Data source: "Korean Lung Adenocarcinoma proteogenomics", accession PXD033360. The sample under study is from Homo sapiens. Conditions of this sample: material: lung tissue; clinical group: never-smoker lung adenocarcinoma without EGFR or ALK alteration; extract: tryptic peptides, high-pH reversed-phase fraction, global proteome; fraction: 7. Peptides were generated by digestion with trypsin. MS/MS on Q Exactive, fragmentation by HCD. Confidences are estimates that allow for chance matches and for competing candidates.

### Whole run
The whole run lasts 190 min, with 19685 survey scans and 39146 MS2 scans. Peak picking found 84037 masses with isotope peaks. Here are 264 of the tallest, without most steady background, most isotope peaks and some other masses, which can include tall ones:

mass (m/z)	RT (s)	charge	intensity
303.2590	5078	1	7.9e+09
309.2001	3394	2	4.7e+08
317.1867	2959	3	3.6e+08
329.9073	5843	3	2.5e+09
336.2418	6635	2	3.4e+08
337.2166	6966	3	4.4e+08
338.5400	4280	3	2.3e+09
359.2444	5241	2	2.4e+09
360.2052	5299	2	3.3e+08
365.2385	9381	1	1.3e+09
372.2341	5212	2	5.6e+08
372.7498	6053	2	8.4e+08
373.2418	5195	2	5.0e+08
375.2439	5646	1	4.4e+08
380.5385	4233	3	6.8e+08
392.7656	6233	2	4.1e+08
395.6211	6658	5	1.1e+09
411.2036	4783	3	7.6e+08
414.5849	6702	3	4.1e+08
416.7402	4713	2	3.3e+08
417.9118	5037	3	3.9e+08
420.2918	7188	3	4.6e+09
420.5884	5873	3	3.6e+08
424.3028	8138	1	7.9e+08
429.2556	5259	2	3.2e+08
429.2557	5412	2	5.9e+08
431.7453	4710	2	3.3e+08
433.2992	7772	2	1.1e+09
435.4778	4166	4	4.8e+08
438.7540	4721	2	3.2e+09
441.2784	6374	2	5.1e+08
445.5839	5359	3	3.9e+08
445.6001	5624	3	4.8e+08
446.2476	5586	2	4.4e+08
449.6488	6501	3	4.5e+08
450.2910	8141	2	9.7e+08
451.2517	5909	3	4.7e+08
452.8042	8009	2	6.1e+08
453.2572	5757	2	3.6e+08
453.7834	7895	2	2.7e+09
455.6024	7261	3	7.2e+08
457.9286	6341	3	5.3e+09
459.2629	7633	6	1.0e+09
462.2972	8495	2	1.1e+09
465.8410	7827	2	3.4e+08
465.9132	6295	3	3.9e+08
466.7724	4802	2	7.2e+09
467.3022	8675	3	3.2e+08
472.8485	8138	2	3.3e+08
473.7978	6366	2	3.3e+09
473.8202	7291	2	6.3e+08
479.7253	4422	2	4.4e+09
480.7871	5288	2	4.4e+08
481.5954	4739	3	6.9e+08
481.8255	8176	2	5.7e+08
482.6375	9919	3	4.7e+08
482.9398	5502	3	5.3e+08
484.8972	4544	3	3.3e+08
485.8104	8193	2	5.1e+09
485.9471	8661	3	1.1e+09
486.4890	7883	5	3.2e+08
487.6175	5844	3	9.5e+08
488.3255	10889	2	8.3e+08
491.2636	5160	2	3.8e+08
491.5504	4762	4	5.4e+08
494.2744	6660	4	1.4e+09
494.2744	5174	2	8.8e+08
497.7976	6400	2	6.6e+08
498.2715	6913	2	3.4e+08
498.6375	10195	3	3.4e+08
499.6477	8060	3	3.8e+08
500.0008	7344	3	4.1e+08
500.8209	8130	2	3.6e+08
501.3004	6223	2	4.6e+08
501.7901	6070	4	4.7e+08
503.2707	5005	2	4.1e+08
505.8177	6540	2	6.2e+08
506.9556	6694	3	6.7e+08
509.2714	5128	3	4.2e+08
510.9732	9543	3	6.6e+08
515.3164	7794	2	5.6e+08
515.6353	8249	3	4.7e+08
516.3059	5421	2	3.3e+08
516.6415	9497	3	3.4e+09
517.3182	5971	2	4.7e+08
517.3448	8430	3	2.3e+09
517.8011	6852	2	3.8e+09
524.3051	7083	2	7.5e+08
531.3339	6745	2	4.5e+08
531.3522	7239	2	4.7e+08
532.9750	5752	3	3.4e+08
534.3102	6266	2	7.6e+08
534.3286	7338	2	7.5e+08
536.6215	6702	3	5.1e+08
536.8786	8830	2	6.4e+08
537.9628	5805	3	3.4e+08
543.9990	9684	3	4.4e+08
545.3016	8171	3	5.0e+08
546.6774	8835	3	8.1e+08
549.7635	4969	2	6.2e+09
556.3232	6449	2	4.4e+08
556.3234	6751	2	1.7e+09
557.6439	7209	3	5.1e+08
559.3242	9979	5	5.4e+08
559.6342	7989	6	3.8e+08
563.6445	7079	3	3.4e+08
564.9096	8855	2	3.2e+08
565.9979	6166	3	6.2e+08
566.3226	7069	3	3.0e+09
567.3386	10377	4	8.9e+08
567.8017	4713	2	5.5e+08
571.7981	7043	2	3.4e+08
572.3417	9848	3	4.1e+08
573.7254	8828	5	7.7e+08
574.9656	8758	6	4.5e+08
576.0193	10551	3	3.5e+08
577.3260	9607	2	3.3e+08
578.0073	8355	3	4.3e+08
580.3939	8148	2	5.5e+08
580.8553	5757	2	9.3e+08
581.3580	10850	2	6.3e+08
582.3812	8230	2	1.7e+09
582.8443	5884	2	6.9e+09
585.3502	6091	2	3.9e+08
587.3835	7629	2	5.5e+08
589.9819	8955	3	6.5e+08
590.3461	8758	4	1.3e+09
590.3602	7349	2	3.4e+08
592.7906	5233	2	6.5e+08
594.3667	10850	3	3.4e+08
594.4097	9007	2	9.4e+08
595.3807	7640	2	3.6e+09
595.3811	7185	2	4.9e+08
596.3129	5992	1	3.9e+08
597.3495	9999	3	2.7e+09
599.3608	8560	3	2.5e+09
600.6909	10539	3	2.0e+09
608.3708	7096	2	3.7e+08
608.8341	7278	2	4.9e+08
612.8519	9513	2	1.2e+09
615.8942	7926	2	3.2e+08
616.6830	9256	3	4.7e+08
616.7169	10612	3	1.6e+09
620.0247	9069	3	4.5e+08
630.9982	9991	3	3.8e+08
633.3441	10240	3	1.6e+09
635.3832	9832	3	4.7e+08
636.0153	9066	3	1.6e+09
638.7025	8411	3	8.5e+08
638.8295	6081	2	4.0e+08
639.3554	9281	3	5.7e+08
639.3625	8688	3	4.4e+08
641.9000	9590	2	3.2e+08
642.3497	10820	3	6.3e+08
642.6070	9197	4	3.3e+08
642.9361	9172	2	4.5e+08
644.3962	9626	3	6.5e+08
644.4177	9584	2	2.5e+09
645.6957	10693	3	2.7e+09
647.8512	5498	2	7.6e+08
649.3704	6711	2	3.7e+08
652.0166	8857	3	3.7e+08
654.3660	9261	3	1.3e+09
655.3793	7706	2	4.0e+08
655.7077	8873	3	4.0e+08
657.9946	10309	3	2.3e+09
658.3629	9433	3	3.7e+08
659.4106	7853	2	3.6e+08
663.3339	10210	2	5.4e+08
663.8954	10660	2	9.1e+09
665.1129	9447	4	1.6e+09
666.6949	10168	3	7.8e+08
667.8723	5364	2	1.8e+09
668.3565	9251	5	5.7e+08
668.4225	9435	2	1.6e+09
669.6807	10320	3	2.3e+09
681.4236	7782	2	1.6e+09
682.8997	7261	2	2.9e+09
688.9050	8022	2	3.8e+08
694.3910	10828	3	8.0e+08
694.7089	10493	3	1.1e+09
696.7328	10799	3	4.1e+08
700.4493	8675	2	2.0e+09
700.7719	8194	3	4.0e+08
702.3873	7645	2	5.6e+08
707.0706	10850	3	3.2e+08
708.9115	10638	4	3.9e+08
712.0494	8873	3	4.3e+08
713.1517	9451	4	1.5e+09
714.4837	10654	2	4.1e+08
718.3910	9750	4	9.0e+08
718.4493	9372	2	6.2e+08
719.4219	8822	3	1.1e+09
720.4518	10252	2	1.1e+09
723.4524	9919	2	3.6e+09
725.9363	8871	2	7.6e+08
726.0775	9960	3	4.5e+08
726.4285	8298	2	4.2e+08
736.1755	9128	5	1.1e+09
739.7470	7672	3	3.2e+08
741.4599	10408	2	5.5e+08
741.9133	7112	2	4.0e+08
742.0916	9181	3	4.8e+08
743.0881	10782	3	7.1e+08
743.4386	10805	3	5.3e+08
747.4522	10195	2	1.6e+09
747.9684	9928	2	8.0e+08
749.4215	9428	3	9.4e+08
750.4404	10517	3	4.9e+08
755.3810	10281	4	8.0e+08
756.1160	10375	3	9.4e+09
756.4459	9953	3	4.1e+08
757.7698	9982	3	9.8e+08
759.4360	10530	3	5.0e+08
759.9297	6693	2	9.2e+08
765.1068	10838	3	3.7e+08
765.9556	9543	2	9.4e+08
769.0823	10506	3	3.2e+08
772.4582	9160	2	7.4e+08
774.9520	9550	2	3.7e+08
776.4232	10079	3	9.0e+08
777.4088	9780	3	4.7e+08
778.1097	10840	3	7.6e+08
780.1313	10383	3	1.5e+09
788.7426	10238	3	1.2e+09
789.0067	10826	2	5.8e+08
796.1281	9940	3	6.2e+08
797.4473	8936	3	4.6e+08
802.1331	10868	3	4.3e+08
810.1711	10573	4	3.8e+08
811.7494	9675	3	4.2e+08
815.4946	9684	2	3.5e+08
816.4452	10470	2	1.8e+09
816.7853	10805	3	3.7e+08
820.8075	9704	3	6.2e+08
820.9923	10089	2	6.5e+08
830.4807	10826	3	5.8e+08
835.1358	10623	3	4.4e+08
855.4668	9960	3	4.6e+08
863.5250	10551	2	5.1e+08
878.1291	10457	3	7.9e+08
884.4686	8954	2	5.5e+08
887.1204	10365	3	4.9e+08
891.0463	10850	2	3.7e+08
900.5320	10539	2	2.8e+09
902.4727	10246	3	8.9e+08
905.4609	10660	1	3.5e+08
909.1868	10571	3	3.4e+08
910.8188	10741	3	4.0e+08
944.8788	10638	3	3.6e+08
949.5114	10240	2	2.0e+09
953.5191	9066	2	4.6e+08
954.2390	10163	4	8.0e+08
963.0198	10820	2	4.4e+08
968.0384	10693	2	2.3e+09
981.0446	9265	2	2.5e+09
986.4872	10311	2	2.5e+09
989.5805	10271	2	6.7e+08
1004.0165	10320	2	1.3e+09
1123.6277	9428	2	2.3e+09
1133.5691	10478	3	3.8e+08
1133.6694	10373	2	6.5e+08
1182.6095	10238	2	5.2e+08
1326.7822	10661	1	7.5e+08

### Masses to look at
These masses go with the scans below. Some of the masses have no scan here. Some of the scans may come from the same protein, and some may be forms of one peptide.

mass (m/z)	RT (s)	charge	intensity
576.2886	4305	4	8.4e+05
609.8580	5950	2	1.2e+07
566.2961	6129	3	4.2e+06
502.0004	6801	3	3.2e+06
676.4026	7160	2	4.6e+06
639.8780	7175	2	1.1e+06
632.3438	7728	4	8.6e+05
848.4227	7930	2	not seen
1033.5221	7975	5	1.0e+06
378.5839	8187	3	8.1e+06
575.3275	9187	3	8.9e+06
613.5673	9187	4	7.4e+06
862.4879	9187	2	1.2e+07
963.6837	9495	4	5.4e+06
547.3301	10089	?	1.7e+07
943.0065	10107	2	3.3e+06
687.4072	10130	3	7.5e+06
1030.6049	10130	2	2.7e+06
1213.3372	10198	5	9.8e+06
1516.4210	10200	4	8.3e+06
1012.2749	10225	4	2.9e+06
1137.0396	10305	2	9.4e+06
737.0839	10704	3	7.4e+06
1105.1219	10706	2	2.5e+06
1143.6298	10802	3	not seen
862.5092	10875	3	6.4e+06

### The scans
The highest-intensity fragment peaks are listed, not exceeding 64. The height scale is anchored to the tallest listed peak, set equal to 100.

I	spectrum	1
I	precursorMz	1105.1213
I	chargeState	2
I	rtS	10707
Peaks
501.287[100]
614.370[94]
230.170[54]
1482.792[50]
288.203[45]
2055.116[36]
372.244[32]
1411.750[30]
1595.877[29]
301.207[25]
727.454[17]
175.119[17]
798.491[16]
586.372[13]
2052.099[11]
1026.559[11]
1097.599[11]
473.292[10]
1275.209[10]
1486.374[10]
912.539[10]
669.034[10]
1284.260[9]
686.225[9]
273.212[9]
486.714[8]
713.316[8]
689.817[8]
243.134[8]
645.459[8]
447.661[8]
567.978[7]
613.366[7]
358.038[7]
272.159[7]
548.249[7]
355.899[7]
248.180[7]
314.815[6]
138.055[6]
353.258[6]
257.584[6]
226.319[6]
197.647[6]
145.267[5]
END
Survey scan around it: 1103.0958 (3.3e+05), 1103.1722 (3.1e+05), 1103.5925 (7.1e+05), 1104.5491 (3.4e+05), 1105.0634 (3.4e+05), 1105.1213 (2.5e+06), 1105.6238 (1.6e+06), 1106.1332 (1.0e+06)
Assignments:
175.12 → y1 +R
288.20 → y2 +L
1026.56 → y10
1097.60 → y11 +A
1411.75 → y14 +NSL
1482.79 → y15 +A
1595.88 → y16 +I
301.21 → b1 +[TMT6plex]-A
372.24 → b2 +A
501.29 → b3 +E
614.37 → b4 +L
727.45 → b5 +I
798.49 → b6 +A
912.54 → b7 +N
273.21 → a1
473.29 → a3
586.37 → a4
243.13 → int(EL)
272.16 → int(SLA)
230.17 → intact tag
Best hit: [TMT6plex]-AAELIANSLATAGD[Dehydrated]GLIELR
Estimated confidence: 45%
Alternatives: [TMT6plex]-AAELIANSLATAGDGLIE[Dehydrated]LR, 25%; [TMT6plex]-AAELIANSLAT[Dehydrated]AGDGLIELR, 20%
Too few site-determining ions to place the modification firmly.
Protein: Prohibitin 1 (PHB1, P35232)

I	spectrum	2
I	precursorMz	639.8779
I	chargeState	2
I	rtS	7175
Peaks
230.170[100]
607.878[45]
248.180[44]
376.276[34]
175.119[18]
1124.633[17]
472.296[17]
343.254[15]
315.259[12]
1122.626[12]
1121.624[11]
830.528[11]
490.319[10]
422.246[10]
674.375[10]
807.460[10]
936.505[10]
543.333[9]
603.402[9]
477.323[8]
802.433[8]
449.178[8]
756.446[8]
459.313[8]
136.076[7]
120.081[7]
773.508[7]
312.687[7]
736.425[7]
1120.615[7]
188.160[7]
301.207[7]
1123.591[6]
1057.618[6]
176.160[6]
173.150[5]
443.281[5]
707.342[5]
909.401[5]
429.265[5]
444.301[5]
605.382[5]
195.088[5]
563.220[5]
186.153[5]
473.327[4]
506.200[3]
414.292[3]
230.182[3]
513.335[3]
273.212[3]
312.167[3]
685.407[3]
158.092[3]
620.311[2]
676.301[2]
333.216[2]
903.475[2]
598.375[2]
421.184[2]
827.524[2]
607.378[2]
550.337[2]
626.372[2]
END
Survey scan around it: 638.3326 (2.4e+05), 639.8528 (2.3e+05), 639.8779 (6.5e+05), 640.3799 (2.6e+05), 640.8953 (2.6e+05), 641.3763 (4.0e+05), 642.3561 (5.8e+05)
Assignments:
376.28 → y1 +K[TMT6plex]
477.32 → y2 +T
605.38 → y3 +Q
736.43 → y4 +M
807.46 → y5 +A
936.51 → y6 +E
343.25 → b1 +[TMT6plex]-L
472.30 → b2 +E
543.33 → b3 +A
674.38 → b4 +M
802.43 → b5 +Q
903.48 → b6 +T
459.31 → y2-H2O
315.26 → a1
444.30 → a2
230.17 → intact tag
Best hit: [TMT6plex]-LEAMQTK[TMT6plex]
Estimated confidence: 99%
Protein: Probable ATP-dependent RNA helicase DDX41 (DDX41, Q9UJV9)

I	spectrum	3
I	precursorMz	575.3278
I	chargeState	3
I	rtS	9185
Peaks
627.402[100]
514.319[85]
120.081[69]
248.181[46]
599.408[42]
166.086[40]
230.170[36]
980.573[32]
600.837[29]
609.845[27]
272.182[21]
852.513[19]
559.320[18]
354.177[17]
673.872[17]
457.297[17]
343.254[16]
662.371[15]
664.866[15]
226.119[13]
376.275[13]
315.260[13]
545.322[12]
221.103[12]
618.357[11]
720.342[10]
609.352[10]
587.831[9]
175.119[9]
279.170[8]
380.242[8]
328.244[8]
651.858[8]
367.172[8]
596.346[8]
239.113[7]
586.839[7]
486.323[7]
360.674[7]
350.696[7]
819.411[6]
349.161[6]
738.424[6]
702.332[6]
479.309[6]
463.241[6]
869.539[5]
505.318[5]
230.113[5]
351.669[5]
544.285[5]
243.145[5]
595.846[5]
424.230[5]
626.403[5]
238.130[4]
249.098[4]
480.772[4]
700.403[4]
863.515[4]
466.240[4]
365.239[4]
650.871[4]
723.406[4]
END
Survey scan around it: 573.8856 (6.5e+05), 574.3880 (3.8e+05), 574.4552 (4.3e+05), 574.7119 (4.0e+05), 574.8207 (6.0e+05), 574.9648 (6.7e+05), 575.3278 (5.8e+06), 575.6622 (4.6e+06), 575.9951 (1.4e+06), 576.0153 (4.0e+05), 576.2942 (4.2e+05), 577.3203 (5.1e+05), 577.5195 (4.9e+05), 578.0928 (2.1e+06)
Assignments:
166.09 → y1 +F
279.17 → y2 +L
343.25 → b1 +[TMT6plex]-I
457.30 → b2 +N
514.32 → b3 +G
627.40 → b4 +I
852.51 → b6 +PQ
980.57 → b7 +Q
559.32 → b8²⁺ +H
609.85 → b9²⁺ +T
673.87 → b10²⁺ +Q
723.41 → b11²⁺ +V
600.84 → b9-H2O²⁺
664.87 → b10-H2O²⁺
315.26 → a1
486.32 → a3
599.41 → a4
221.10 → int(HT-H2O)
226.12 → int(PQ)
230.11 → int(TQ)
239.11 → int(HT)
349.16 → int(QHT-H2O)
354.18 → int(PQQ)
367.17 → int(QHT)
466.24 → int(HTQV)
720.34 → int(PQQHTQ)
120.08 → F immonium
230.17 → intact tag
Best hit: [TMT6plex]-INGIPQQHTQVLF
Estimated confidence: 99%
Protein: Cell adhesion molecule CEACAM5 (CEACAM5, P06731)

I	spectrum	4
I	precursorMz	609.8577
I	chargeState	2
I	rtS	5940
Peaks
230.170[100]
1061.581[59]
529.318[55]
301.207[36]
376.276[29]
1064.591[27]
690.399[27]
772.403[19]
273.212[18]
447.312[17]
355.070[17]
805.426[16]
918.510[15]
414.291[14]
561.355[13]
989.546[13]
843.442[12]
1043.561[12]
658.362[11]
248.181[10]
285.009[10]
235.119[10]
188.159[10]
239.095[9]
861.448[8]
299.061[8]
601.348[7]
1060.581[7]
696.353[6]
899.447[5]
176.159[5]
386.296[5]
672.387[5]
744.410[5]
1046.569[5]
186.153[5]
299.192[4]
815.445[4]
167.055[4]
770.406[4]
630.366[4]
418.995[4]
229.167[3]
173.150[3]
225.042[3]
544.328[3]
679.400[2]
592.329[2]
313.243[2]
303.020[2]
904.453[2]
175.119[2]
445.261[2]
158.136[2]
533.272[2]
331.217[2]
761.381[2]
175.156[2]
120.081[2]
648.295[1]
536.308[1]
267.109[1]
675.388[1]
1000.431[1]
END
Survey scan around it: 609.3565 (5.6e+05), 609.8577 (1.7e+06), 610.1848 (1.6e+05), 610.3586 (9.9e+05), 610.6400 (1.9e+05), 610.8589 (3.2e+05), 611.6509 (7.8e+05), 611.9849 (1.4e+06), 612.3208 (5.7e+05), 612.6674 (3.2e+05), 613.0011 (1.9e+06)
Assignments:
376.28 → y1 +K[TMT6plex]
447.31 → y2 +A
561.36 → y3 +N
690.40 → y4 +E
805.43 → y5 +D
918.51 → y6 +L
301.21 → b1 +[TMT6plex]-A
414.29 → b2 +L
529.32 → b3 +D
658.36 → b4 +E
772.40 → b5 +N
843.44 → b6 +A
544.33 → y3-NH3
672.39 → y4-H2O
273.21 → a1
386.30 → a2
630.37 → a4
744.41 → a5
815.45 → a6
601.35 → prec-NH3²⁺
230.17 → intact tag
Best hit: [TMT6plex]-ALDENAK[TMT6plex]
Estimated confidence: 99%
Protein: Shootin-1 (SHTN1, A0MZ66)

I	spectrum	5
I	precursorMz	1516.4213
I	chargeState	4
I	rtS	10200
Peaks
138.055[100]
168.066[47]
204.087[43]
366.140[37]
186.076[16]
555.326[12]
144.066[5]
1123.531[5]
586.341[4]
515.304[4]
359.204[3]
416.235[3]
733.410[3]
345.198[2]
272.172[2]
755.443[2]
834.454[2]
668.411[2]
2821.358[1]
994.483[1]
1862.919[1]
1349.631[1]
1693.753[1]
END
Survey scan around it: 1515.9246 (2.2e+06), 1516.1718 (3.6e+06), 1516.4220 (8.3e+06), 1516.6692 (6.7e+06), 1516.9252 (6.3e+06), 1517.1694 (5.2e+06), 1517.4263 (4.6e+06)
Assignments: -
Best hit: none found

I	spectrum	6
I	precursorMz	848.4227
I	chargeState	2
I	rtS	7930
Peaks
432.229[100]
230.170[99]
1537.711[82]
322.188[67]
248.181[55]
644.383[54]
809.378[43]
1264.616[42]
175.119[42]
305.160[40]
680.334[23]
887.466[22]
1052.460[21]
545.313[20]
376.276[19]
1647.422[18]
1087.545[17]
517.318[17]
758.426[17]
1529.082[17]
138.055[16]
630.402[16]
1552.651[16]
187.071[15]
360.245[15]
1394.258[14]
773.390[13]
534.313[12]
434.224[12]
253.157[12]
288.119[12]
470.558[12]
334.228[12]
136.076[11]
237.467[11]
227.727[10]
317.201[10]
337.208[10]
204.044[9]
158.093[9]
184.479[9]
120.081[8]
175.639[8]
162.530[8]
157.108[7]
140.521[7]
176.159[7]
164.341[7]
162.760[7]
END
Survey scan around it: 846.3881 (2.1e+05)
Assignments:
175.12 → y1 +R
322.19 → y2 +F
680.33 → y6
809.38 → y7 +E
1052.46 → y9 +NE
1264.62 → y11 +LV
317.20 → b1 +[TMT6plex]-S
432.23 → b2 +D
545.31 → b3 +L
644.38 → b4 +V
758.43 → b5 +N
887.47 → b6 +E
1087.55 → b8 +EA
157.11 → y1-H2O
158.09 → y1-NH3
305.16 → y2-NH3
517.32 → a3
187.07 → int(GQ[Deamidated])
288.12 → int(TGQ[Deamidated])
120.08 → F immonium
230.17 → intact tag
Best hit: [TMT6plex]-SDLVNEEATGQ[Deamidated]FR
Estimated confidence: 98%
Protein: Cell adhesion molecule CEACAM5 (CEACAM5, P06731)

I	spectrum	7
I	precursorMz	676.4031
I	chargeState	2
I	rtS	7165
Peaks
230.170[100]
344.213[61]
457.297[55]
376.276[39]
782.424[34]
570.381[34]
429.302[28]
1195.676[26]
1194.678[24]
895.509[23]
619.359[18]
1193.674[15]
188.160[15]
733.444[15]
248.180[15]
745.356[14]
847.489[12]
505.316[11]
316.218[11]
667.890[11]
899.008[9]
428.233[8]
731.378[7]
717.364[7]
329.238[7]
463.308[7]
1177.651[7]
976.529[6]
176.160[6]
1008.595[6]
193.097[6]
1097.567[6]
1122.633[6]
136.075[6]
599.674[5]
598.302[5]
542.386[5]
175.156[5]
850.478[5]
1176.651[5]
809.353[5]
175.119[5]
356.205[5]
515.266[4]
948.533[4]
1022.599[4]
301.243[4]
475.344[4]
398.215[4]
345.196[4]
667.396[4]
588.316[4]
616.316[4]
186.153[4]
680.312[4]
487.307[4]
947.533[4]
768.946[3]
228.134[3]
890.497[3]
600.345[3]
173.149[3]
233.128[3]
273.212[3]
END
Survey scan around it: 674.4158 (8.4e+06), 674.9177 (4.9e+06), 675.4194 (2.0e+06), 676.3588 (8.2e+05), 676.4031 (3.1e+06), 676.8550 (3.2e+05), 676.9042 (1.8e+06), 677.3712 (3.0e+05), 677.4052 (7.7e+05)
Assignments:
376.28 → y1 +K[TMT6plex]
505.32 → y2 +E
619.36 → y3 +N
782.42 → y4 +Y
895.51 → y5 +I
1008.60 → y6 +I
344.21 → b1 +[TMT6plex]-N
457.30 → b2 +I
570.38 → b3 +I
733.44 → b4 +Y
847.49 → b5 +N
976.53 → b6 +E
487.31 → y2-H2O
316.22 → a1
429.30 → a2
542.39 → a3
948.53 → a6
667.40 → prec-H2O²⁺
667.89 → prec-NH3²⁺
136.08 → Y immonium
230.17 → intact tag
Best hit: [TMT6plex]-NIIYNEK[TMT6plex]
Estimated confidence: 99%
Protein: Ethanolamine kinase 1 (ETNK1, Q9HBU6)

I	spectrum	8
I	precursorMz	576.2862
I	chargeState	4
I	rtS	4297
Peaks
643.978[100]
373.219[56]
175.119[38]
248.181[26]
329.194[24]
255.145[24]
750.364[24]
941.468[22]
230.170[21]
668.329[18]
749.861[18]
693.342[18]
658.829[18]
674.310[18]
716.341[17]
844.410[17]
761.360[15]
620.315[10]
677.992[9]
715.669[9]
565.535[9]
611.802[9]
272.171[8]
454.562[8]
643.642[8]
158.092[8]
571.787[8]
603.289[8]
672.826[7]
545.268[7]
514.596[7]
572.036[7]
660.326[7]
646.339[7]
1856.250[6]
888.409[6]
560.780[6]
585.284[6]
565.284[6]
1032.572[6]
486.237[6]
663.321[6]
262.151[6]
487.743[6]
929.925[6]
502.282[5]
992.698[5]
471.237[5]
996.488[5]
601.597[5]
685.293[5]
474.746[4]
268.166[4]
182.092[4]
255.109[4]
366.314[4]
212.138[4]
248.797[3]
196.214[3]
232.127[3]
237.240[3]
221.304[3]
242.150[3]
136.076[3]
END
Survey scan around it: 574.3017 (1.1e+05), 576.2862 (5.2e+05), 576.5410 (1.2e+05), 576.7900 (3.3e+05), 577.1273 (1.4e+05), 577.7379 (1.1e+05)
Assignments:
175.12 → y1 +R
272.17 → y2 +P
373.22 → y3 +T
545.27 → y5 +GD
674.31 → y6 +E
844.41 → y8 +GI
941.47 → y9 +P
471.24 → y9²⁺
693.34 → y14²⁺
514.60 → y15³⁺ +R
643.64 → y19³⁺
502.28 → b3 +[TMT6plex]-SGQ
646.34 → b5 +GS
761.36 → b6 +D
487.74 → b8²⁺ +RG
603.29 → b11²⁺ +SGS
454.56 → b12³⁺ +R
643.98 → b18³⁺
158.09 → y1-NH3
255.15 → y2-NH3
672.83 → b12-NH3²⁺
749.86 → b14-NH3²⁺
571.79 → prec-H2O⁴⁺
572.04 → prec-NH3⁴⁺
268.17 → int(PGI)
230.17 → intact tag
750.36 → b14-NH3²⁺+i
Best hit: [TMT6plex]-SGQGSDRGSGSRPGIEGDTPR
Estimated confidence: 99%
Protein: Isoform LCRMP-4 of Dihydropyrimidinase-related protein 3 (DPYSL3, Q14195-2)

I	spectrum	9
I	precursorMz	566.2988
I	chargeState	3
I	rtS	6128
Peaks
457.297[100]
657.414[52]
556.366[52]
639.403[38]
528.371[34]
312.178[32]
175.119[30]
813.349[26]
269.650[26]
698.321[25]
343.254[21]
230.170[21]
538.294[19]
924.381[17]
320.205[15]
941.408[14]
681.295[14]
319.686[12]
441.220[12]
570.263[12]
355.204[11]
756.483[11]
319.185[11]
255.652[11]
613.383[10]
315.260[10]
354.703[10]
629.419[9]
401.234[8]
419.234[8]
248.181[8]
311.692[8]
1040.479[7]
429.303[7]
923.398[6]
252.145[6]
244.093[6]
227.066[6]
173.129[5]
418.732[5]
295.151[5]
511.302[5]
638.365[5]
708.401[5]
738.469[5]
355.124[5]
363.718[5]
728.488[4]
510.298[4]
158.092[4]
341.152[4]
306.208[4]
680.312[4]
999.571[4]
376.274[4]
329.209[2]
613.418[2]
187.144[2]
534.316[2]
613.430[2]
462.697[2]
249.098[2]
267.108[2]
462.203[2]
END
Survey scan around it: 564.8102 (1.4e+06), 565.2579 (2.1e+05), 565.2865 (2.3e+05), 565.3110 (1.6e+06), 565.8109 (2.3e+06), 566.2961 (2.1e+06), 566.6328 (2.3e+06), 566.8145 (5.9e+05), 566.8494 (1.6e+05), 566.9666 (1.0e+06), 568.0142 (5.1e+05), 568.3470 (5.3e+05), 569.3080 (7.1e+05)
Assignments:
175.12 → y1 +R
312.18 → y2 +H
441.22 → y3 +E
570.26 → y4 +E
698.32 → y5 +Q
813.35 → y6 +D
941.41 → y7 +Q
1040.48 → y8 +V
343.25 → b1 +[TMT6plex]-L
457.30 → b2 +N
556.37 → b3 +V
657.41 → b4 +T
756.48 → b5 +V
999.57 → b7 +QD
158.09 → y1-NH3
295.15 → y2-NH3
680.31 → y5-H2O
681.30 → y5-NH3
341.15 → y5-NH3²⁺
923.40 → y7-H2O
924.38 → y7-NH3
462.20 → y7-H2O²⁺
462.70 → y7-NH3²⁺
639.40 → b4-H2O
738.47 → b5-H2O
315.26 → a1
429.30 → a2
528.37 → a3
629.42 → a4
728.49 → a5
244.09 → int(QD)
249.10 → int(EH-H2O)
267.11 → int(EH)
230.17 → intact tag
Best hit: [TMT6plex]-LNVTVQDQEEHR
Estimated confidence: 99%
Protein: Ethanolamine kinase 1 (ETNK1, Q9HBU6)

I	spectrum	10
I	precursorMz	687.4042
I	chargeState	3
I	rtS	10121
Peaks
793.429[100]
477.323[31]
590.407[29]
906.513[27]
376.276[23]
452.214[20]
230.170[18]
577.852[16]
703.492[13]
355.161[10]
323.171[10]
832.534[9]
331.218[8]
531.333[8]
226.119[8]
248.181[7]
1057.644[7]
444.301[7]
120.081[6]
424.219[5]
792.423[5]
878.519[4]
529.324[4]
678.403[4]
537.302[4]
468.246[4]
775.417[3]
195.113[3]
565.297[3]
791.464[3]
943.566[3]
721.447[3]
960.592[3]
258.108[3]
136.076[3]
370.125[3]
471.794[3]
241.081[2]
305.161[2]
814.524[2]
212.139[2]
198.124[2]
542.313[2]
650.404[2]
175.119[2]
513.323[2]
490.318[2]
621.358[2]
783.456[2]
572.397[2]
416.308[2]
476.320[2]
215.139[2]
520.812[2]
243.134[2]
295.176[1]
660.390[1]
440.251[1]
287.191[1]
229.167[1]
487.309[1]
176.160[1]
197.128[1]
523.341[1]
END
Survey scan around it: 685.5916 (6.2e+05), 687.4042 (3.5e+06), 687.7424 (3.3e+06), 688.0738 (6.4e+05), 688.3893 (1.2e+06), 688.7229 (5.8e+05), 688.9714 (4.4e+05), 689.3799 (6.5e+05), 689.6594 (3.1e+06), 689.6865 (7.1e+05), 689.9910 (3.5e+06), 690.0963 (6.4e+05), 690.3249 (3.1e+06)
Assignments:
376.28 → y1 +K[TMT6plex]
477.32 → y2 +T
590.41 → y3 +L
703.49 → y4 +I
832.53 → y5 +E
960.59 → y6 +Q
1057.64 → y7 +P
529.32 → y7²⁺
577.85 → y8²⁺ +P
331.22 → b1 +[TMT6plex]-T
444.30 → b2 +I
531.33 → b3 +S
678.40 → b4 +F
793.43 → b5 +D
906.51 → b6 +I
572.40 → y3-H2O
287.19 → y3-NH3²⁺
814.52 → y5-H2O
943.57 → y6-NH3
471.79 → y6-H2O²⁺
520.81 → y7-NH3²⁺
513.32 → b3-H2O
660.39 → b4-H2O
775.42 → b5-H2O
416.31 → a2
650.40 → a4
878.52 → a6
195.11 → int(PP)
197.13 → int(LT-H2O)
198.12 → int(PQ-CO)
215.14 → int(LT)
226.12 → int(PQ)
243.13 → int(EI)
258.11 → int(QE)
323.17 → int(PPQ)
355.16 → int(PQE)
452.21 → int(PPQE)
468.25 → int(PQEI)
565.30 → int(PPQEI)
120.08 → F immonium
230.17 → intact tag
Best hit: [TMT6plex]-TISFDIPPQEILTK[TMT6plex]
Estimated confidence: 99%
Protein: Stomatin (STOM, P27105)

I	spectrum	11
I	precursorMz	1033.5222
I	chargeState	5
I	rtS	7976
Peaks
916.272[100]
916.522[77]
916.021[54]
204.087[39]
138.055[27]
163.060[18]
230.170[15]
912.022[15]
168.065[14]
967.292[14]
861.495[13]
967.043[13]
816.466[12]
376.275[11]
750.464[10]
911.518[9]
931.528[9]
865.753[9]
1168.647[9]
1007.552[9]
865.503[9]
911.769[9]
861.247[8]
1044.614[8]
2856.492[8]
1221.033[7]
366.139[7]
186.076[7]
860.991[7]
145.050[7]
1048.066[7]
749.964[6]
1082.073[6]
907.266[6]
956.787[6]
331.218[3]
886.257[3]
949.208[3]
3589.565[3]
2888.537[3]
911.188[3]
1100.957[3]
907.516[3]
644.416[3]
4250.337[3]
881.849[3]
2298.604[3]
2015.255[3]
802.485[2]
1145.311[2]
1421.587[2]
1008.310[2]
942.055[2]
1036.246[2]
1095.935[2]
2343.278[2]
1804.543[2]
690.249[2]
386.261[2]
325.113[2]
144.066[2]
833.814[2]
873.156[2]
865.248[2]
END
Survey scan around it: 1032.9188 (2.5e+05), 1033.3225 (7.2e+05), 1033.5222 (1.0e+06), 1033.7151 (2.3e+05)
Assignments:
376.28 → y1 +K[TMT6plex]
816.47 → y5
331.22 → b1 +[TMT6plex]-T
644.42 → b4 +ITV
802.49 → b6 +SA
931.53 → b7 +E
1044.61 → b8 +L
749.96 → b10²⁺ +PK[TMT6plex]
138.06 → HexNAc fragment oxonium
144.07 → HexNAc fragment oxonium
168.07 → HexNAc-2H2O oxonium
186.08 → HexNAc-H2O oxonium
204.09 → HexNAc oxonium
366.14 → HexHexNAc oxonium
865.25 → Y0⁴⁺
916.02 → Y1⁴⁺
1221.03 → Y1³⁺
230.17 → intact tag
750.46 → b10²⁺+i
916.27 → Y1⁴⁺+i
916.52 → Y1⁴⁺+2i
Best hit: [TMT6plex]-TITVSAELPK[TMT6plex]PSISSNNSK[TMT6plex]PVEDK[TMT6plex] with an N-glycan of about 1705 Da, composition not settled, taking the precursor as the M+1 isotope peak
Estimated confidence: 90%
Protein: Cell adhesion molecule CEACAM5 (CEACAM5, P06731)

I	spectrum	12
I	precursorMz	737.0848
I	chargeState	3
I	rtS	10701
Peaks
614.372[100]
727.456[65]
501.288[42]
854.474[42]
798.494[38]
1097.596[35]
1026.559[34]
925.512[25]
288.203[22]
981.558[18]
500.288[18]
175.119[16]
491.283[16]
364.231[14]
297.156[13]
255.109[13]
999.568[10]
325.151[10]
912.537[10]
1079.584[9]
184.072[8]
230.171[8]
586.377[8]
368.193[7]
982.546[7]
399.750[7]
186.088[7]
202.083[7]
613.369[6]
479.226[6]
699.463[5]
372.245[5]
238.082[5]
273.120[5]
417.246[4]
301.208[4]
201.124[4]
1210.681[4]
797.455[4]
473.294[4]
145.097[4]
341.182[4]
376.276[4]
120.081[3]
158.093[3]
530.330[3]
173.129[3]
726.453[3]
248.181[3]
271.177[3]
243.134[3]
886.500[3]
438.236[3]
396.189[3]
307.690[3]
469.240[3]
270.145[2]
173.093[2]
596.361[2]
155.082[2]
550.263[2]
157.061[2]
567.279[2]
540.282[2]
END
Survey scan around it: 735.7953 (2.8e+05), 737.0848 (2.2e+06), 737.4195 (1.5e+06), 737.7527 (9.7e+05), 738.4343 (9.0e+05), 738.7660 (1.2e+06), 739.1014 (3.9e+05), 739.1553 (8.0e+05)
Assignments:
175.12 → y1 +R
288.20 → y2 +L
417.25 → y3 +E
530.33 → y4 +I
797.46 → y7 +D[Dehydrated]GL
854.47 → y8 +G
925.51 → y9 +A
1026.56 → y10 +T
1097.60 → y11 +A
1210.68 → y12 +L
301.21 → b1 +[TMT6plex]-A
372.25 → b2 +A
501.29 → b3 +E
614.37 → b4 +L
727.46 → b5 +I
798.49 → b6 +A
912.54 → b7 +N
999.57 → b8 +S
158.09 → y1-NH3
271.18 → y2-NH3
1079.58 → y11-H2O
596.36 → b4-H2O
981.56 → b8-H2O
982.55 → b8-NH3
473.29 → a3
586.38 → a4
699.46 → a5
145.10 → int(AT-CO)
155.08 → int(AT-H2O)
173.09 → int(AT)
173.13 → int(SL-CO)
184.07 → int(NS-H2O)
186.09 → int(AN)
201.12 → int(SL)
202.08 → int(NS)
243.13 → int(EL)
255.11 → int(ANS-H2O)
273.12 → int(ANS)
325.15 → int(GD[Dehydrated]GL)
230.17 → intact tag
Best hit: [TMT6plex]-AAELIANSLATAGD[Dehydrated]GLIELR
Estimated confidence: 85%
Protein: Prohibitin 1 (PHB1, P35232)

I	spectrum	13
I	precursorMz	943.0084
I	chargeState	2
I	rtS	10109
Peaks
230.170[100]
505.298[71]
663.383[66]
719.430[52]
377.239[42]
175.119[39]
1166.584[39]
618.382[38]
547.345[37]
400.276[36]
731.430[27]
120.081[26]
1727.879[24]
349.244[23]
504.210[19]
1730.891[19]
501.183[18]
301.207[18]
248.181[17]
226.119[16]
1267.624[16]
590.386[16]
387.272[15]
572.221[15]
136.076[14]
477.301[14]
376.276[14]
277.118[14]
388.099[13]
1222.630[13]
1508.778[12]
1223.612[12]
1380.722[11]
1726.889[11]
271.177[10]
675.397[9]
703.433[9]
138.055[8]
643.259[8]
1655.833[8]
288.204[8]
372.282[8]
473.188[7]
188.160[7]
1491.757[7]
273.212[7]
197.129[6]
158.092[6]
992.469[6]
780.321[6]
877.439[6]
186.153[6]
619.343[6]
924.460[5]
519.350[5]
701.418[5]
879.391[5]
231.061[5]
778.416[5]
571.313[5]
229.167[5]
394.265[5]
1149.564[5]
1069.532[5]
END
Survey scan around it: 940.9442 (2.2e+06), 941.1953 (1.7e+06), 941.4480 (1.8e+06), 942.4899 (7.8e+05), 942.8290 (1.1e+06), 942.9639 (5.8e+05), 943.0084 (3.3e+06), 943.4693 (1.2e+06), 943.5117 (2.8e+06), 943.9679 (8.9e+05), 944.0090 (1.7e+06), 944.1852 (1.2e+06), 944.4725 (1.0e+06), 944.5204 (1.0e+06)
Assignments:
175.12 → y1 +R
288.20 → y2 +L
387.27 → y3 +V
663.38 → y5 +FE
778.42 → y6 +D
1069.53 → y8 +QY
1166.58 → y9 +P
1267.62 → y10 +T
1380.72 → y11 +I
1508.78 → y12 +Q
377.24 → b1 +[TMT6plex]-F
505.30 → b2 +Q
618.38 → b3 +I
719.43 → b4 +T
1222.63 → b8
158.09 → y1-NH3
271.18 → y2-NH3
1149.56 → y9-NH3
1491.76 → y12-NH3
701.42 → b4-H2O
349.24 → a1
477.30 → a2
590.39 → a3
226.12 → int(PQ)
277.12 → int(FE)
504.21 → int(PQYD)
780.32 → int(PQYDFE)
120.08 → F immonium
136.08 → Y immonium
230.17 → intact tag
Best hit: [TMT6plex]-FQITPQYDFEVLR
Estimated confidence: 99%
Protein: Interleukin-10 receptor subunit beta (IL10RB, Q08334)

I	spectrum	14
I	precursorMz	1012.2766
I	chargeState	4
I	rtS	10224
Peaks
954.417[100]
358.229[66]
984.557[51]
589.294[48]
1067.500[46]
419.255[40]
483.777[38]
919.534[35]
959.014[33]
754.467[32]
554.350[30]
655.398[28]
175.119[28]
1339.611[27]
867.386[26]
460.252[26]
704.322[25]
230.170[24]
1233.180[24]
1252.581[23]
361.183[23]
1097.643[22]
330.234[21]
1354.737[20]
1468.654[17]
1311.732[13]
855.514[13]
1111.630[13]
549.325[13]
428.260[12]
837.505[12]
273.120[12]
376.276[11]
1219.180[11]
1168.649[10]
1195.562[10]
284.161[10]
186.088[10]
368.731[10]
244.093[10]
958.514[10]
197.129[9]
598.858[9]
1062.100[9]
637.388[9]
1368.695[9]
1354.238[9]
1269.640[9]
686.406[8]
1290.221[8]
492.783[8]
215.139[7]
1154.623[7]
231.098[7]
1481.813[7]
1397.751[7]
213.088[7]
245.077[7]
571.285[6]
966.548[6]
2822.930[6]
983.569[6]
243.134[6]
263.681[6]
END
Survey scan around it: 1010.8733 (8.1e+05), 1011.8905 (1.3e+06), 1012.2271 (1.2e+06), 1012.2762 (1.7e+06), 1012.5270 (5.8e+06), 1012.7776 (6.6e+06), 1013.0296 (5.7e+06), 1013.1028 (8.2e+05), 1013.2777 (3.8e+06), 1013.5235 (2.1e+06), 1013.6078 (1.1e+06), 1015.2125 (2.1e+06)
Assignments:
175.12 → y1 +R
361.18 → y3 +GE
460.25 → y4 +V
589.29 → y5 +E
704.32 → y6 +D
867.39 → y7 +Y
954.42 → y8 +S
1067.50 → y9 +I
1195.56 → y10 +Q
1252.58 → y11 +G
1339.61 → y12 +S
1468.65 → y13 +E
358.23 → b1 +[TMT6plex]-Q
554.35 → b3 +PV
655.40 → b4 +T
754.47 → b5 +V
855.51 → b6 +T
984.56 → b7 +E
1097.64 → b8 +L
1311.73 → b10 +VD
919.53 → b15²⁺
1062.10 → b18²⁺ +PST
1111.63 → b19²⁺ +V
1168.65 → b20²⁺ +N
1233.18 → b21²⁺ +E
1354.24 → b23²⁺ +LE
1397.75 → b24²⁺ +S
571.29 → y5-H2O
637.39 → b4-H2O
837.51 → b6-H2O
966.55 → b7-H2O
330.23 → a1
186.09 → int(GQ)
197.13 → int(PV)
213.09 → int(TE-H2O)
215.14 → int(EL-CO)
231.10 → int(TE)
243.13 → int(EL)
244.09 → int(NE)
245.08 → int(DE)
273.12 → int(SGQ)
230.17 → intact tag
1354.74 → b23²⁺+i
Best hit: [TMT6plex]-QPVTVTELVDSGILRPSTVNELESGQISYDEVGER
Estimated confidence: 99%
Protein: Desmoplakin (DSP, P15924)

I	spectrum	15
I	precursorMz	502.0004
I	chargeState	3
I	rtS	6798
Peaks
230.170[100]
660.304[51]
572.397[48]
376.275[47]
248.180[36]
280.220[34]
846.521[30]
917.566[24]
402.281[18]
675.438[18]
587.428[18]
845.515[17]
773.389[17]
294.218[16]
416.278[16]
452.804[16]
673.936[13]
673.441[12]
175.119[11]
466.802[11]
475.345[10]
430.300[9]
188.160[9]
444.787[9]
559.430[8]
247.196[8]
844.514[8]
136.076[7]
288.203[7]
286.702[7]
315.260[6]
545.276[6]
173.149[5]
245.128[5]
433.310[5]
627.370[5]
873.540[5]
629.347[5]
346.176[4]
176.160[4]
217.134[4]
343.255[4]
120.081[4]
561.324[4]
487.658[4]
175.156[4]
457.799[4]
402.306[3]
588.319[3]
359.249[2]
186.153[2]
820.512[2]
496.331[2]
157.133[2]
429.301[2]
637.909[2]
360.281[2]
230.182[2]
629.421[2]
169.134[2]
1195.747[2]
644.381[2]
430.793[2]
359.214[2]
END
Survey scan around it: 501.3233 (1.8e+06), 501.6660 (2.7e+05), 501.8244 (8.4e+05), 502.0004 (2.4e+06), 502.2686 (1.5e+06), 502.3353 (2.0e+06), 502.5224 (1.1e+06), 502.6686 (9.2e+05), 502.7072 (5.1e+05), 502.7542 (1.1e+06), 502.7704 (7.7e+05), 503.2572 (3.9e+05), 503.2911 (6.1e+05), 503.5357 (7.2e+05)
Assignments:
376.28 → y1 +K[TMT6plex]
475.35 → y2 +V
572.40 → y3 +P
286.70 → y3²⁺
673.44 → y4 +T
820.51 → y5 +F
917.57 → y6 +P
587.43 → b1 +[TMT6plex]-K[TMT6plex]
294.22 → b1²⁺
416.28 → b3²⁺ +PF
466.80 → b4²⁺ +T
359.25 → y1-NH3
457.80 → b4-H2O²⁺
559.43 → a1
346.18 → int(PFT)
120.08 → F immonium
230.17 → intact tag
Best hit: [TMT6plex]-K[TMT6plex]PFTPVK[TMT6plex]
Estimated confidence: 99%
Protein: Phenylalanine--tRNA ligase alpha subunit (FARSA, Q9Y285)

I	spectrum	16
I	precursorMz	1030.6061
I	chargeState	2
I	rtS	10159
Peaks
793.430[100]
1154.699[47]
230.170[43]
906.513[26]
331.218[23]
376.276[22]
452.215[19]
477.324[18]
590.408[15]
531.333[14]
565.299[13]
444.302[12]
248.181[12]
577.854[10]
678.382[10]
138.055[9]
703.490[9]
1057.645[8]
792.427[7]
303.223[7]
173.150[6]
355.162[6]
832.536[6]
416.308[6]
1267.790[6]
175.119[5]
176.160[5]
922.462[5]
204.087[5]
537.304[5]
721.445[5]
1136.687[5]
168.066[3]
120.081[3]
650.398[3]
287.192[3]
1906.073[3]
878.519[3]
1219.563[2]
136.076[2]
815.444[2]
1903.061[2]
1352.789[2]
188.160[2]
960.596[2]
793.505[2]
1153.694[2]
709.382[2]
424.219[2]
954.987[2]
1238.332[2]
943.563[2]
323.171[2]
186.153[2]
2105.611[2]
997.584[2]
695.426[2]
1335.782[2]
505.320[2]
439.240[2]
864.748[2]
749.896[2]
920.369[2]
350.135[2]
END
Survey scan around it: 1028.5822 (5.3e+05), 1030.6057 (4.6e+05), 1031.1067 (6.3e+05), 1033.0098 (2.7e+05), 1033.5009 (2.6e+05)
Same neutral mass as scan 10, at another charge. Recurring here: scan 10's y1, y2, y3, y4, y5, y6, y7 and y8²⁺.
Assignments:
376.28 → y1 +K[TMT6plex]
477.32 → y2 +T
590.41 → y3 +L
703.49 → y4 +I
832.54 → y5 +E
960.60 → y6 +Q
1057.65 → y7 +P
1154.70 → y8 +P
577.85 → y8²⁺
1267.79 → y9 +I
331.22 → b1 +[TMT6plex]-T
444.30 → b2 +I
531.33 → b3 +S
793.43 → b5 +FD
906.51 → b6 +I
943.56 → y6-NH3
1136.69 → y8-H2O
303.22 → a1
416.31 → a2
878.52 → a6
323.17 → int(PPQ)
350.14 → int(SFD)
355.16 → int(PQE)
452.22 → int(PPQE)
565.30 → int(PPQEI)
678.38 → int(PPQEIL)
120.08 → F immonium
230.17 → intact tag
Best hit: [TMT6plex]-TISFDIPPQEILTK[TMT6plex]
Estimated confidence: 99%
Protein: Stomatin (STOM, P27105)

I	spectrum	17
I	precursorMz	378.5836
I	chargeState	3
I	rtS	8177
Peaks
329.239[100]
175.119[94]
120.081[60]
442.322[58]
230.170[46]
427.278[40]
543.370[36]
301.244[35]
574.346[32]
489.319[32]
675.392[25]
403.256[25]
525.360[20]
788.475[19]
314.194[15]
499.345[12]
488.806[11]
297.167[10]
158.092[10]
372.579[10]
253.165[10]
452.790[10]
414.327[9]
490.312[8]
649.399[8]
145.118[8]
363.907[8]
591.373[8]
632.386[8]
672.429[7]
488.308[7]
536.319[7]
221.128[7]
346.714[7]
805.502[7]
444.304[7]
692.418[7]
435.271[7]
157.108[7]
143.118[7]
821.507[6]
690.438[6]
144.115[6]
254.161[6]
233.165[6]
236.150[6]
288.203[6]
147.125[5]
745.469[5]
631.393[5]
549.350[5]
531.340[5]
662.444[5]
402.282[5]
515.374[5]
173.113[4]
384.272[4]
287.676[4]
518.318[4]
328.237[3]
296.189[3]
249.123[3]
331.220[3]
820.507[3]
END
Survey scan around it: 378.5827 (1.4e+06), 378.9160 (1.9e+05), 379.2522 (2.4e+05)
Assignments:
175.12 → y1 +R
331.22 → y2 +R
444.30 → y3 +L
591.37 → y4 +F
296.19 → y4²⁺
692.42 → y5 +T
346.71 → y5²⁺
805.50 → y6 +L
403.26 → y6²⁺
329.24 → b1 +[TMT6plex]-V
442.32 → b2 +L
543.37 → b3 +T
690.44 → b4 +F
157.11 → y1-H2O
158.09 → y1-NH3
314.19 → y2-NH3
427.28 → y3-NH3
574.35 → y4-NH3
287.68 → y4-NH3²⁺
675.39 → y5-NH3
788.48 → y6-NH3
525.36 → b3-H2O
672.43 → b4-H2O
301.24 → a1
414.33 → a2
515.37 → a3
662.44 → a4
372.58 → prec-H2O³⁺
221.13 → int(TF-CO)
249.12 → int(TF)
120.08 → F immonium
230.17 → intact tag
Best hit: [TMT6plex]-VLTFLRR
Estimated confidence: 99%
Protein: Heat shock protein 105 kDa (HSPH1, Q92598)

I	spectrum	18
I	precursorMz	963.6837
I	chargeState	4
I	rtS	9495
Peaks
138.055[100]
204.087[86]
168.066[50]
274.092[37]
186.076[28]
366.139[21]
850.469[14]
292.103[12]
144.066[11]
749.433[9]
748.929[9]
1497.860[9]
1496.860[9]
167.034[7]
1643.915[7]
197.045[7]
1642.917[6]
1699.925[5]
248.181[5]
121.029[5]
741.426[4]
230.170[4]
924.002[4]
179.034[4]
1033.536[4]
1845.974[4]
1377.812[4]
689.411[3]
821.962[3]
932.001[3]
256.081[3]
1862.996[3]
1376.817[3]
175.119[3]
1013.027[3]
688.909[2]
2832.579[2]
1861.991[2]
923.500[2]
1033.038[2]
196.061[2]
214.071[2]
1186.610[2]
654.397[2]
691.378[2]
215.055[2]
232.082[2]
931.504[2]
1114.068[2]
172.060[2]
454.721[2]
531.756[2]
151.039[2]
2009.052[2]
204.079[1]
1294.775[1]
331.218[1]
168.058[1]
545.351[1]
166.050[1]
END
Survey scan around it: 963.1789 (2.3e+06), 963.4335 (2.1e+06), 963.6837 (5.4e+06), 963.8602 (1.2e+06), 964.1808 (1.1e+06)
Assignments:
175.12 → y1 +R
749.43 → y6
850.47 → y7 +T
331.22 → b1 +[TMT6plex]-T
545.35 → b3 +LT
138.06 → HexNAc fragment oxonium
144.07 → HexNAc fragment oxonium
168.07 → HexNAc-2H2O oxonium
186.08 → HexNAc-H2O oxonium
204.09 → HexNAc oxonium
366.14 → HexHexNAc oxonium
748.93 → Y1²⁺
931.50 → Y3²⁺
1496.86 → Y1
1699.93 → Y2
1861.99 → Y3
230.17 → intact tag
932.00 → Y3²⁺+i
1497.86 → Y1+i
1863.00 → Y3+i
Best hit: [TMT6plex]-TLTLFNVTR carrying about 2556 Da of N-glycan of unsettled composition, taking the precursor as the M+2 isotope peak
Estimated confidence: 90%
Protein: Cell adhesion molecule CEACAM5 (CEACAM5, P06731)

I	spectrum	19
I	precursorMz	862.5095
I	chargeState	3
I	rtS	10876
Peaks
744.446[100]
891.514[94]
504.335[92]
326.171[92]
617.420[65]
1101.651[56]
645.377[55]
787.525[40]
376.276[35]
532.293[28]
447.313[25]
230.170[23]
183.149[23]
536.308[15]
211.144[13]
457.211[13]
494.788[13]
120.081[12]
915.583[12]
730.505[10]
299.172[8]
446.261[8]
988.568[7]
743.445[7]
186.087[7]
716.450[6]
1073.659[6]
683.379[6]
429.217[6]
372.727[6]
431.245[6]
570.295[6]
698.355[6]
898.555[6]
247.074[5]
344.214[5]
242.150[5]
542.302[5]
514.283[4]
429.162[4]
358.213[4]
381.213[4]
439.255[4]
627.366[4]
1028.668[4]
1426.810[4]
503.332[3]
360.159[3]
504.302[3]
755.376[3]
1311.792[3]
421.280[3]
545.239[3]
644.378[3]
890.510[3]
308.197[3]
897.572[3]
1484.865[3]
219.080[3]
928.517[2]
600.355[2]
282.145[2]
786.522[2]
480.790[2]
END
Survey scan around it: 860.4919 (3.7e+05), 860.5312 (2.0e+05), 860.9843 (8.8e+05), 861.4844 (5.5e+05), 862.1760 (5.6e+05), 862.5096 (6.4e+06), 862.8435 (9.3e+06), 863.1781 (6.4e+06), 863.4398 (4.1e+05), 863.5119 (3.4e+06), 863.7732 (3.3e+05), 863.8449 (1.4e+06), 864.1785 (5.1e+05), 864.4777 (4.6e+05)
Assignments:
376.28 → y1 +K[TMT6plex]
447.31 → y2 +A
504.34 → y3 +G
617.42 → y4 +I
730.51 → y5 +I
787.53 → y6 +G
915.58 → y7 +Q
1028.67 → y8 +L
1484.87 → y12
344.21 → b1 +[TMT6plex]-N
431.25 → b2 +S
532.29 → b3 +T
645.38 → b4 +I
744.45 → b5 +V
891.51 → b6 +F
988.57 → b7 +P
1101.65 → b8 +L
1311.79 → b10 +PI
1426.81 → b11 +D
898.56 → y7-NH3
514.28 → b3-H2O
627.37 → b4-H2O
504.30 → a3
716.45 → a5
1073.66 → a8
183.15 → int(PL-CO)
186.09 → int(QG)
211.14 → int(PL)
219.08 → int(DM-CO)
242.15 → int(LQ)
247.07 → int(DM)
299.17 → int(LQG)
308.20 → int(PLP)
326.17 → int(PID)
358.21 → int(FPL)
360.16 → int(IDM)
421.28 → int(PLPI)
439.26 → int(LPID)
457.21 → int(PIDM)
536.31 → int(PLPID)
570.30 → int(PIDML)
698.36 → int(PIDMLQ)
120.08 → F immonium
230.17 → intact tag
Best hit: [TMT6plex]-NSTIVFPLPIDMLQGIIGAK[TMT6plex]
Estimated confidence: 99%
Protein: Stomatin (STOM, P27105)

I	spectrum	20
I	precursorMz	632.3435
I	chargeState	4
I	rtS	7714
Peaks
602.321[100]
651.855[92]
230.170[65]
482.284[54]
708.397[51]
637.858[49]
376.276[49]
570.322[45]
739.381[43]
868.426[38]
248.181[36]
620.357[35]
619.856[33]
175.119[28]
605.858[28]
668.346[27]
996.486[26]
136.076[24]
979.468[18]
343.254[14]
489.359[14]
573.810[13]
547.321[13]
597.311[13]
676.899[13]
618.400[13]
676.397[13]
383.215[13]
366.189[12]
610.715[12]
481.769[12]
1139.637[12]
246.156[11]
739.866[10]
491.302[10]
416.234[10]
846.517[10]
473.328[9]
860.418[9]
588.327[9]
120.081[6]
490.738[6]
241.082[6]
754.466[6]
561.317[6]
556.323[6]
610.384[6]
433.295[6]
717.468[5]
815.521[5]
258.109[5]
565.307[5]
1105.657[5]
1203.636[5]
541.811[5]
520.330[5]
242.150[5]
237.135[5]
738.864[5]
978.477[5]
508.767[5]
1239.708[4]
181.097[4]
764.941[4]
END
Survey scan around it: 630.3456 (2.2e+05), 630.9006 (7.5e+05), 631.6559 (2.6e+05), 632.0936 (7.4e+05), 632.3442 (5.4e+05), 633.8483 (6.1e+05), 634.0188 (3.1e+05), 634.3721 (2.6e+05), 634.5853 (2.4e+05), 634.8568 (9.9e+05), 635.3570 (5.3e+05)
Assignments:
175.12 → y1 +R
246.16 → y2 +A
383.22 → y3 +H
482.28 → y4 +V
597.31 → y5 +D
668.35 → y6 +A
739.38 → y7 +A
868.43 → y8 +E
996.49 → y9 +Q
481.77 → b6²⁺
573.81 → b8²⁺ +PS
1203.64 → b9 +G
602.32 → b9²⁺
651.86 → b10²⁺ +V
708.40 → b11²⁺ +I
764.94 → b12²⁺ +L
366.19 → y3-NH3
978.48 → y9-H2O
979.47 → y9-NH3
1139.64 → b9-CH4SO
237.14 → int(VH)
242.15 → int(IQ)
258.11 → int(QE)
230.17 → intact tag
Best hit: [TMT6plex]-RTM[Oxidation]IQSPSGVILQEAADVHAR with an M+2 precursor
Estimated confidence: 98%
Protein: Desmoplakin (DSP, P15924)

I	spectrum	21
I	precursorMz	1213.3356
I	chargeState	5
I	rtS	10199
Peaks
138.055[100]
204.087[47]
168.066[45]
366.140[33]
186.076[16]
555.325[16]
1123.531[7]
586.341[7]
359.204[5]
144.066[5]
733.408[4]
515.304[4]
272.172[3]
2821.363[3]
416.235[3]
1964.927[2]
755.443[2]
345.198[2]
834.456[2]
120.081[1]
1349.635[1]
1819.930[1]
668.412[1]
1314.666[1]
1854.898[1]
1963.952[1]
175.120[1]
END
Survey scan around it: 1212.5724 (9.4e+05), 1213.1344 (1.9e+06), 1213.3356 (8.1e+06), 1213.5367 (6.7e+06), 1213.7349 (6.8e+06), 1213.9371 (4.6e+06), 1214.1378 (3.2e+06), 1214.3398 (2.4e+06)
Assignments: -
Best hit: no peptide assigned

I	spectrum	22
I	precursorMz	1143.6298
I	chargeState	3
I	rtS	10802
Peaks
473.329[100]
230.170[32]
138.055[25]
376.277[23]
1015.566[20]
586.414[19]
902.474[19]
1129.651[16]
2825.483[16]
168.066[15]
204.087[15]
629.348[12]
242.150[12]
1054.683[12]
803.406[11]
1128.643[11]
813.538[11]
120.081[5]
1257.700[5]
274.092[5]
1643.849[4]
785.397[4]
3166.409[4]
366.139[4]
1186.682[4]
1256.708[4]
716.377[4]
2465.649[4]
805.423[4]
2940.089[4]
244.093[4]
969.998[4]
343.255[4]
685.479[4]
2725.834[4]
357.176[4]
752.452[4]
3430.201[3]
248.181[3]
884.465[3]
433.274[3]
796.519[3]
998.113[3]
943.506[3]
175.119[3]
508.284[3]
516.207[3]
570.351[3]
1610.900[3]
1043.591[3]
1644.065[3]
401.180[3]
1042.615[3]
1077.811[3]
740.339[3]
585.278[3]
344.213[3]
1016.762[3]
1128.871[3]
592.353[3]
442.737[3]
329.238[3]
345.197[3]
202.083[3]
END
Assignments:
376.28 → y1 +K[TMT6plex]
473.33 → y2 +P
586.41 → y3 +L
685.48 → y4 +V
813.54 → y5 +Q
1054.68 → y8 +GAI
344.21 → b1 +[TMT6plex]-N
629.35 → b4 +EGV
716.38 → b5 +S
803.41 → b6 +S
902.47 → b7 +V
1015.57 → b8 +L
1128.64 → b9 +L
1256.71 → b11 +GA
1643.85 → b15
796.52 → y5-NH3
785.40 → b6-H2O
884.47 → b7-H2O
202.08 → int(SN)
242.15 → int(QL)
244.09 → int(DQ)
357.18 → int(DQL)
230.17 → intact tag
1129.65 → b9+i
Best hit: [TMT6plex]-NEGVSSVLLGASNADQLMENIGAIQVLPK[TMT6plex] with an M+3 precursor
Estimated confidence: 90%
Protein: Voltage-gated potassium channel subunit beta-2 (KCNAB2, Q13303)

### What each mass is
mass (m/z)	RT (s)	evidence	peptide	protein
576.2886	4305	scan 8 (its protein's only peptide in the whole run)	[TMT6plex]-SGQGSDRGSGSRPGIEGDTPR	DPYSL3 (rests on one peptide)
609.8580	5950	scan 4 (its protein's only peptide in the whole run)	[TMT6plex]-ALDENAK[TMT6plex]	SHTN1 (rests on one peptide)
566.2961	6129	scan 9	[TMT6plex]-LNVTVQDQEEHR	ETNK1
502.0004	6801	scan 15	[TMT6plex]-K[TMT6plex]PFTPVK[TMT6plex]	FARSA
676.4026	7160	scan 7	[TMT6plex]-NIIYNEK[TMT6plex]	ETNK1
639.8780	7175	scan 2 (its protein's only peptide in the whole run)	[TMT6plex]-LEAMQTK[TMT6plex]	DDX41 (rests on one peptide)
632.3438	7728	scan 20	[TMT6plex]-RTM[Oxidation]IQSPSGVILQEAADVHAR with an M+2 precursor	DSP
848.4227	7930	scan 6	[TMT6plex]-SDLVNEEATGQ[Deamidated]FR	CEACAM5
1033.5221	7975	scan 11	[TMT6plex]-TITVSAELPK[TMT6plex]PSISSNNSK[TMT6plex]PVEDK[TMT6plex] with an N-glycan of about 1705 Da, composition not settled, taking the precursor as the M+1 isotope peak	CEACAM5
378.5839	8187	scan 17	[TMT6plex]-VLTFLRR	HSPH1
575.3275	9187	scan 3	[TMT6plex]-INGIPQQHTQVLF	CEACAM5
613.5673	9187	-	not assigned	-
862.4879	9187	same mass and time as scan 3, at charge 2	[TMT6plex]-INGIPQQHTQVLF	CEACAM5
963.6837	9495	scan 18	[TMT6plex]-TLTLFNVTR plus an N-glycan near 2556 Da; its composition is open, taking the precursor as the M+2 isotope peak	CEACAM5
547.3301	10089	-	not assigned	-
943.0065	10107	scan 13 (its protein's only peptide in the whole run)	[TMT6plex]-FQITPQYDFEVLR	IL10RB (rests on one peptide)
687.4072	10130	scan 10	[TMT6plex]-TISFDIPPQEILTK[TMT6plex]	STOM
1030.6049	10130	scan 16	[TMT6plex]-TISFDIPPQEILTK[TMT6plex]	STOM
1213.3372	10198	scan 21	not assigned	-
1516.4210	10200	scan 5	not assigned	-
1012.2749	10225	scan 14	[TMT6plex]-QPVTVTELVDSGILRPSTVNELESGQISYDEVGER	DSP
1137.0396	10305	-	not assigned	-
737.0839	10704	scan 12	[TMT6plex]-AAELIANSLATAGD[Dehydrated]GLIELR	PHB1
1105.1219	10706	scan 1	[TMT6plex]-AAELIANSLATAGD[Dehydrated]GLIELR (site uncertain)	PHB1
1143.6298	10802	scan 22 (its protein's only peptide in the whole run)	[TMT6plex]-NEGVSSVLLGASNADQLMENIGAIQVLPK[TMT6plex] with an M+3 precursor	KCNAB2 (rests on one peptide)
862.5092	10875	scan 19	[TMT6plex]-NSTIVFPLPIDMLQGIIGAK[TMT6plex]	STOM

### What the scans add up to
- Scans 3, 6, 11 and 18: 4 peptides of Cell adhesion molecule CEACAM5 (CEACAM5, P06731). These scans cover residues 127-139, 199-207, 493-516 and 629-641 of its 702 residues.
- Scans 7 and 9: 2 peptides of Ethanolamine kinase 1 (ETNK1, Q9HBU6). These scans cover residues 106-117 and 315-321 of its 452 residues.
- Scans 10, 16 and 19: 2 peptides of Stomatin (STOM, P27105). These scans cover residues 98-111 and 264-283 of its 288 residues.
- Scans 14 and 20: 2 peptides of Desmoplakin (DSP, P15924). These scans cover residues 982-1002 and 2215-2249 of its 2871 residues.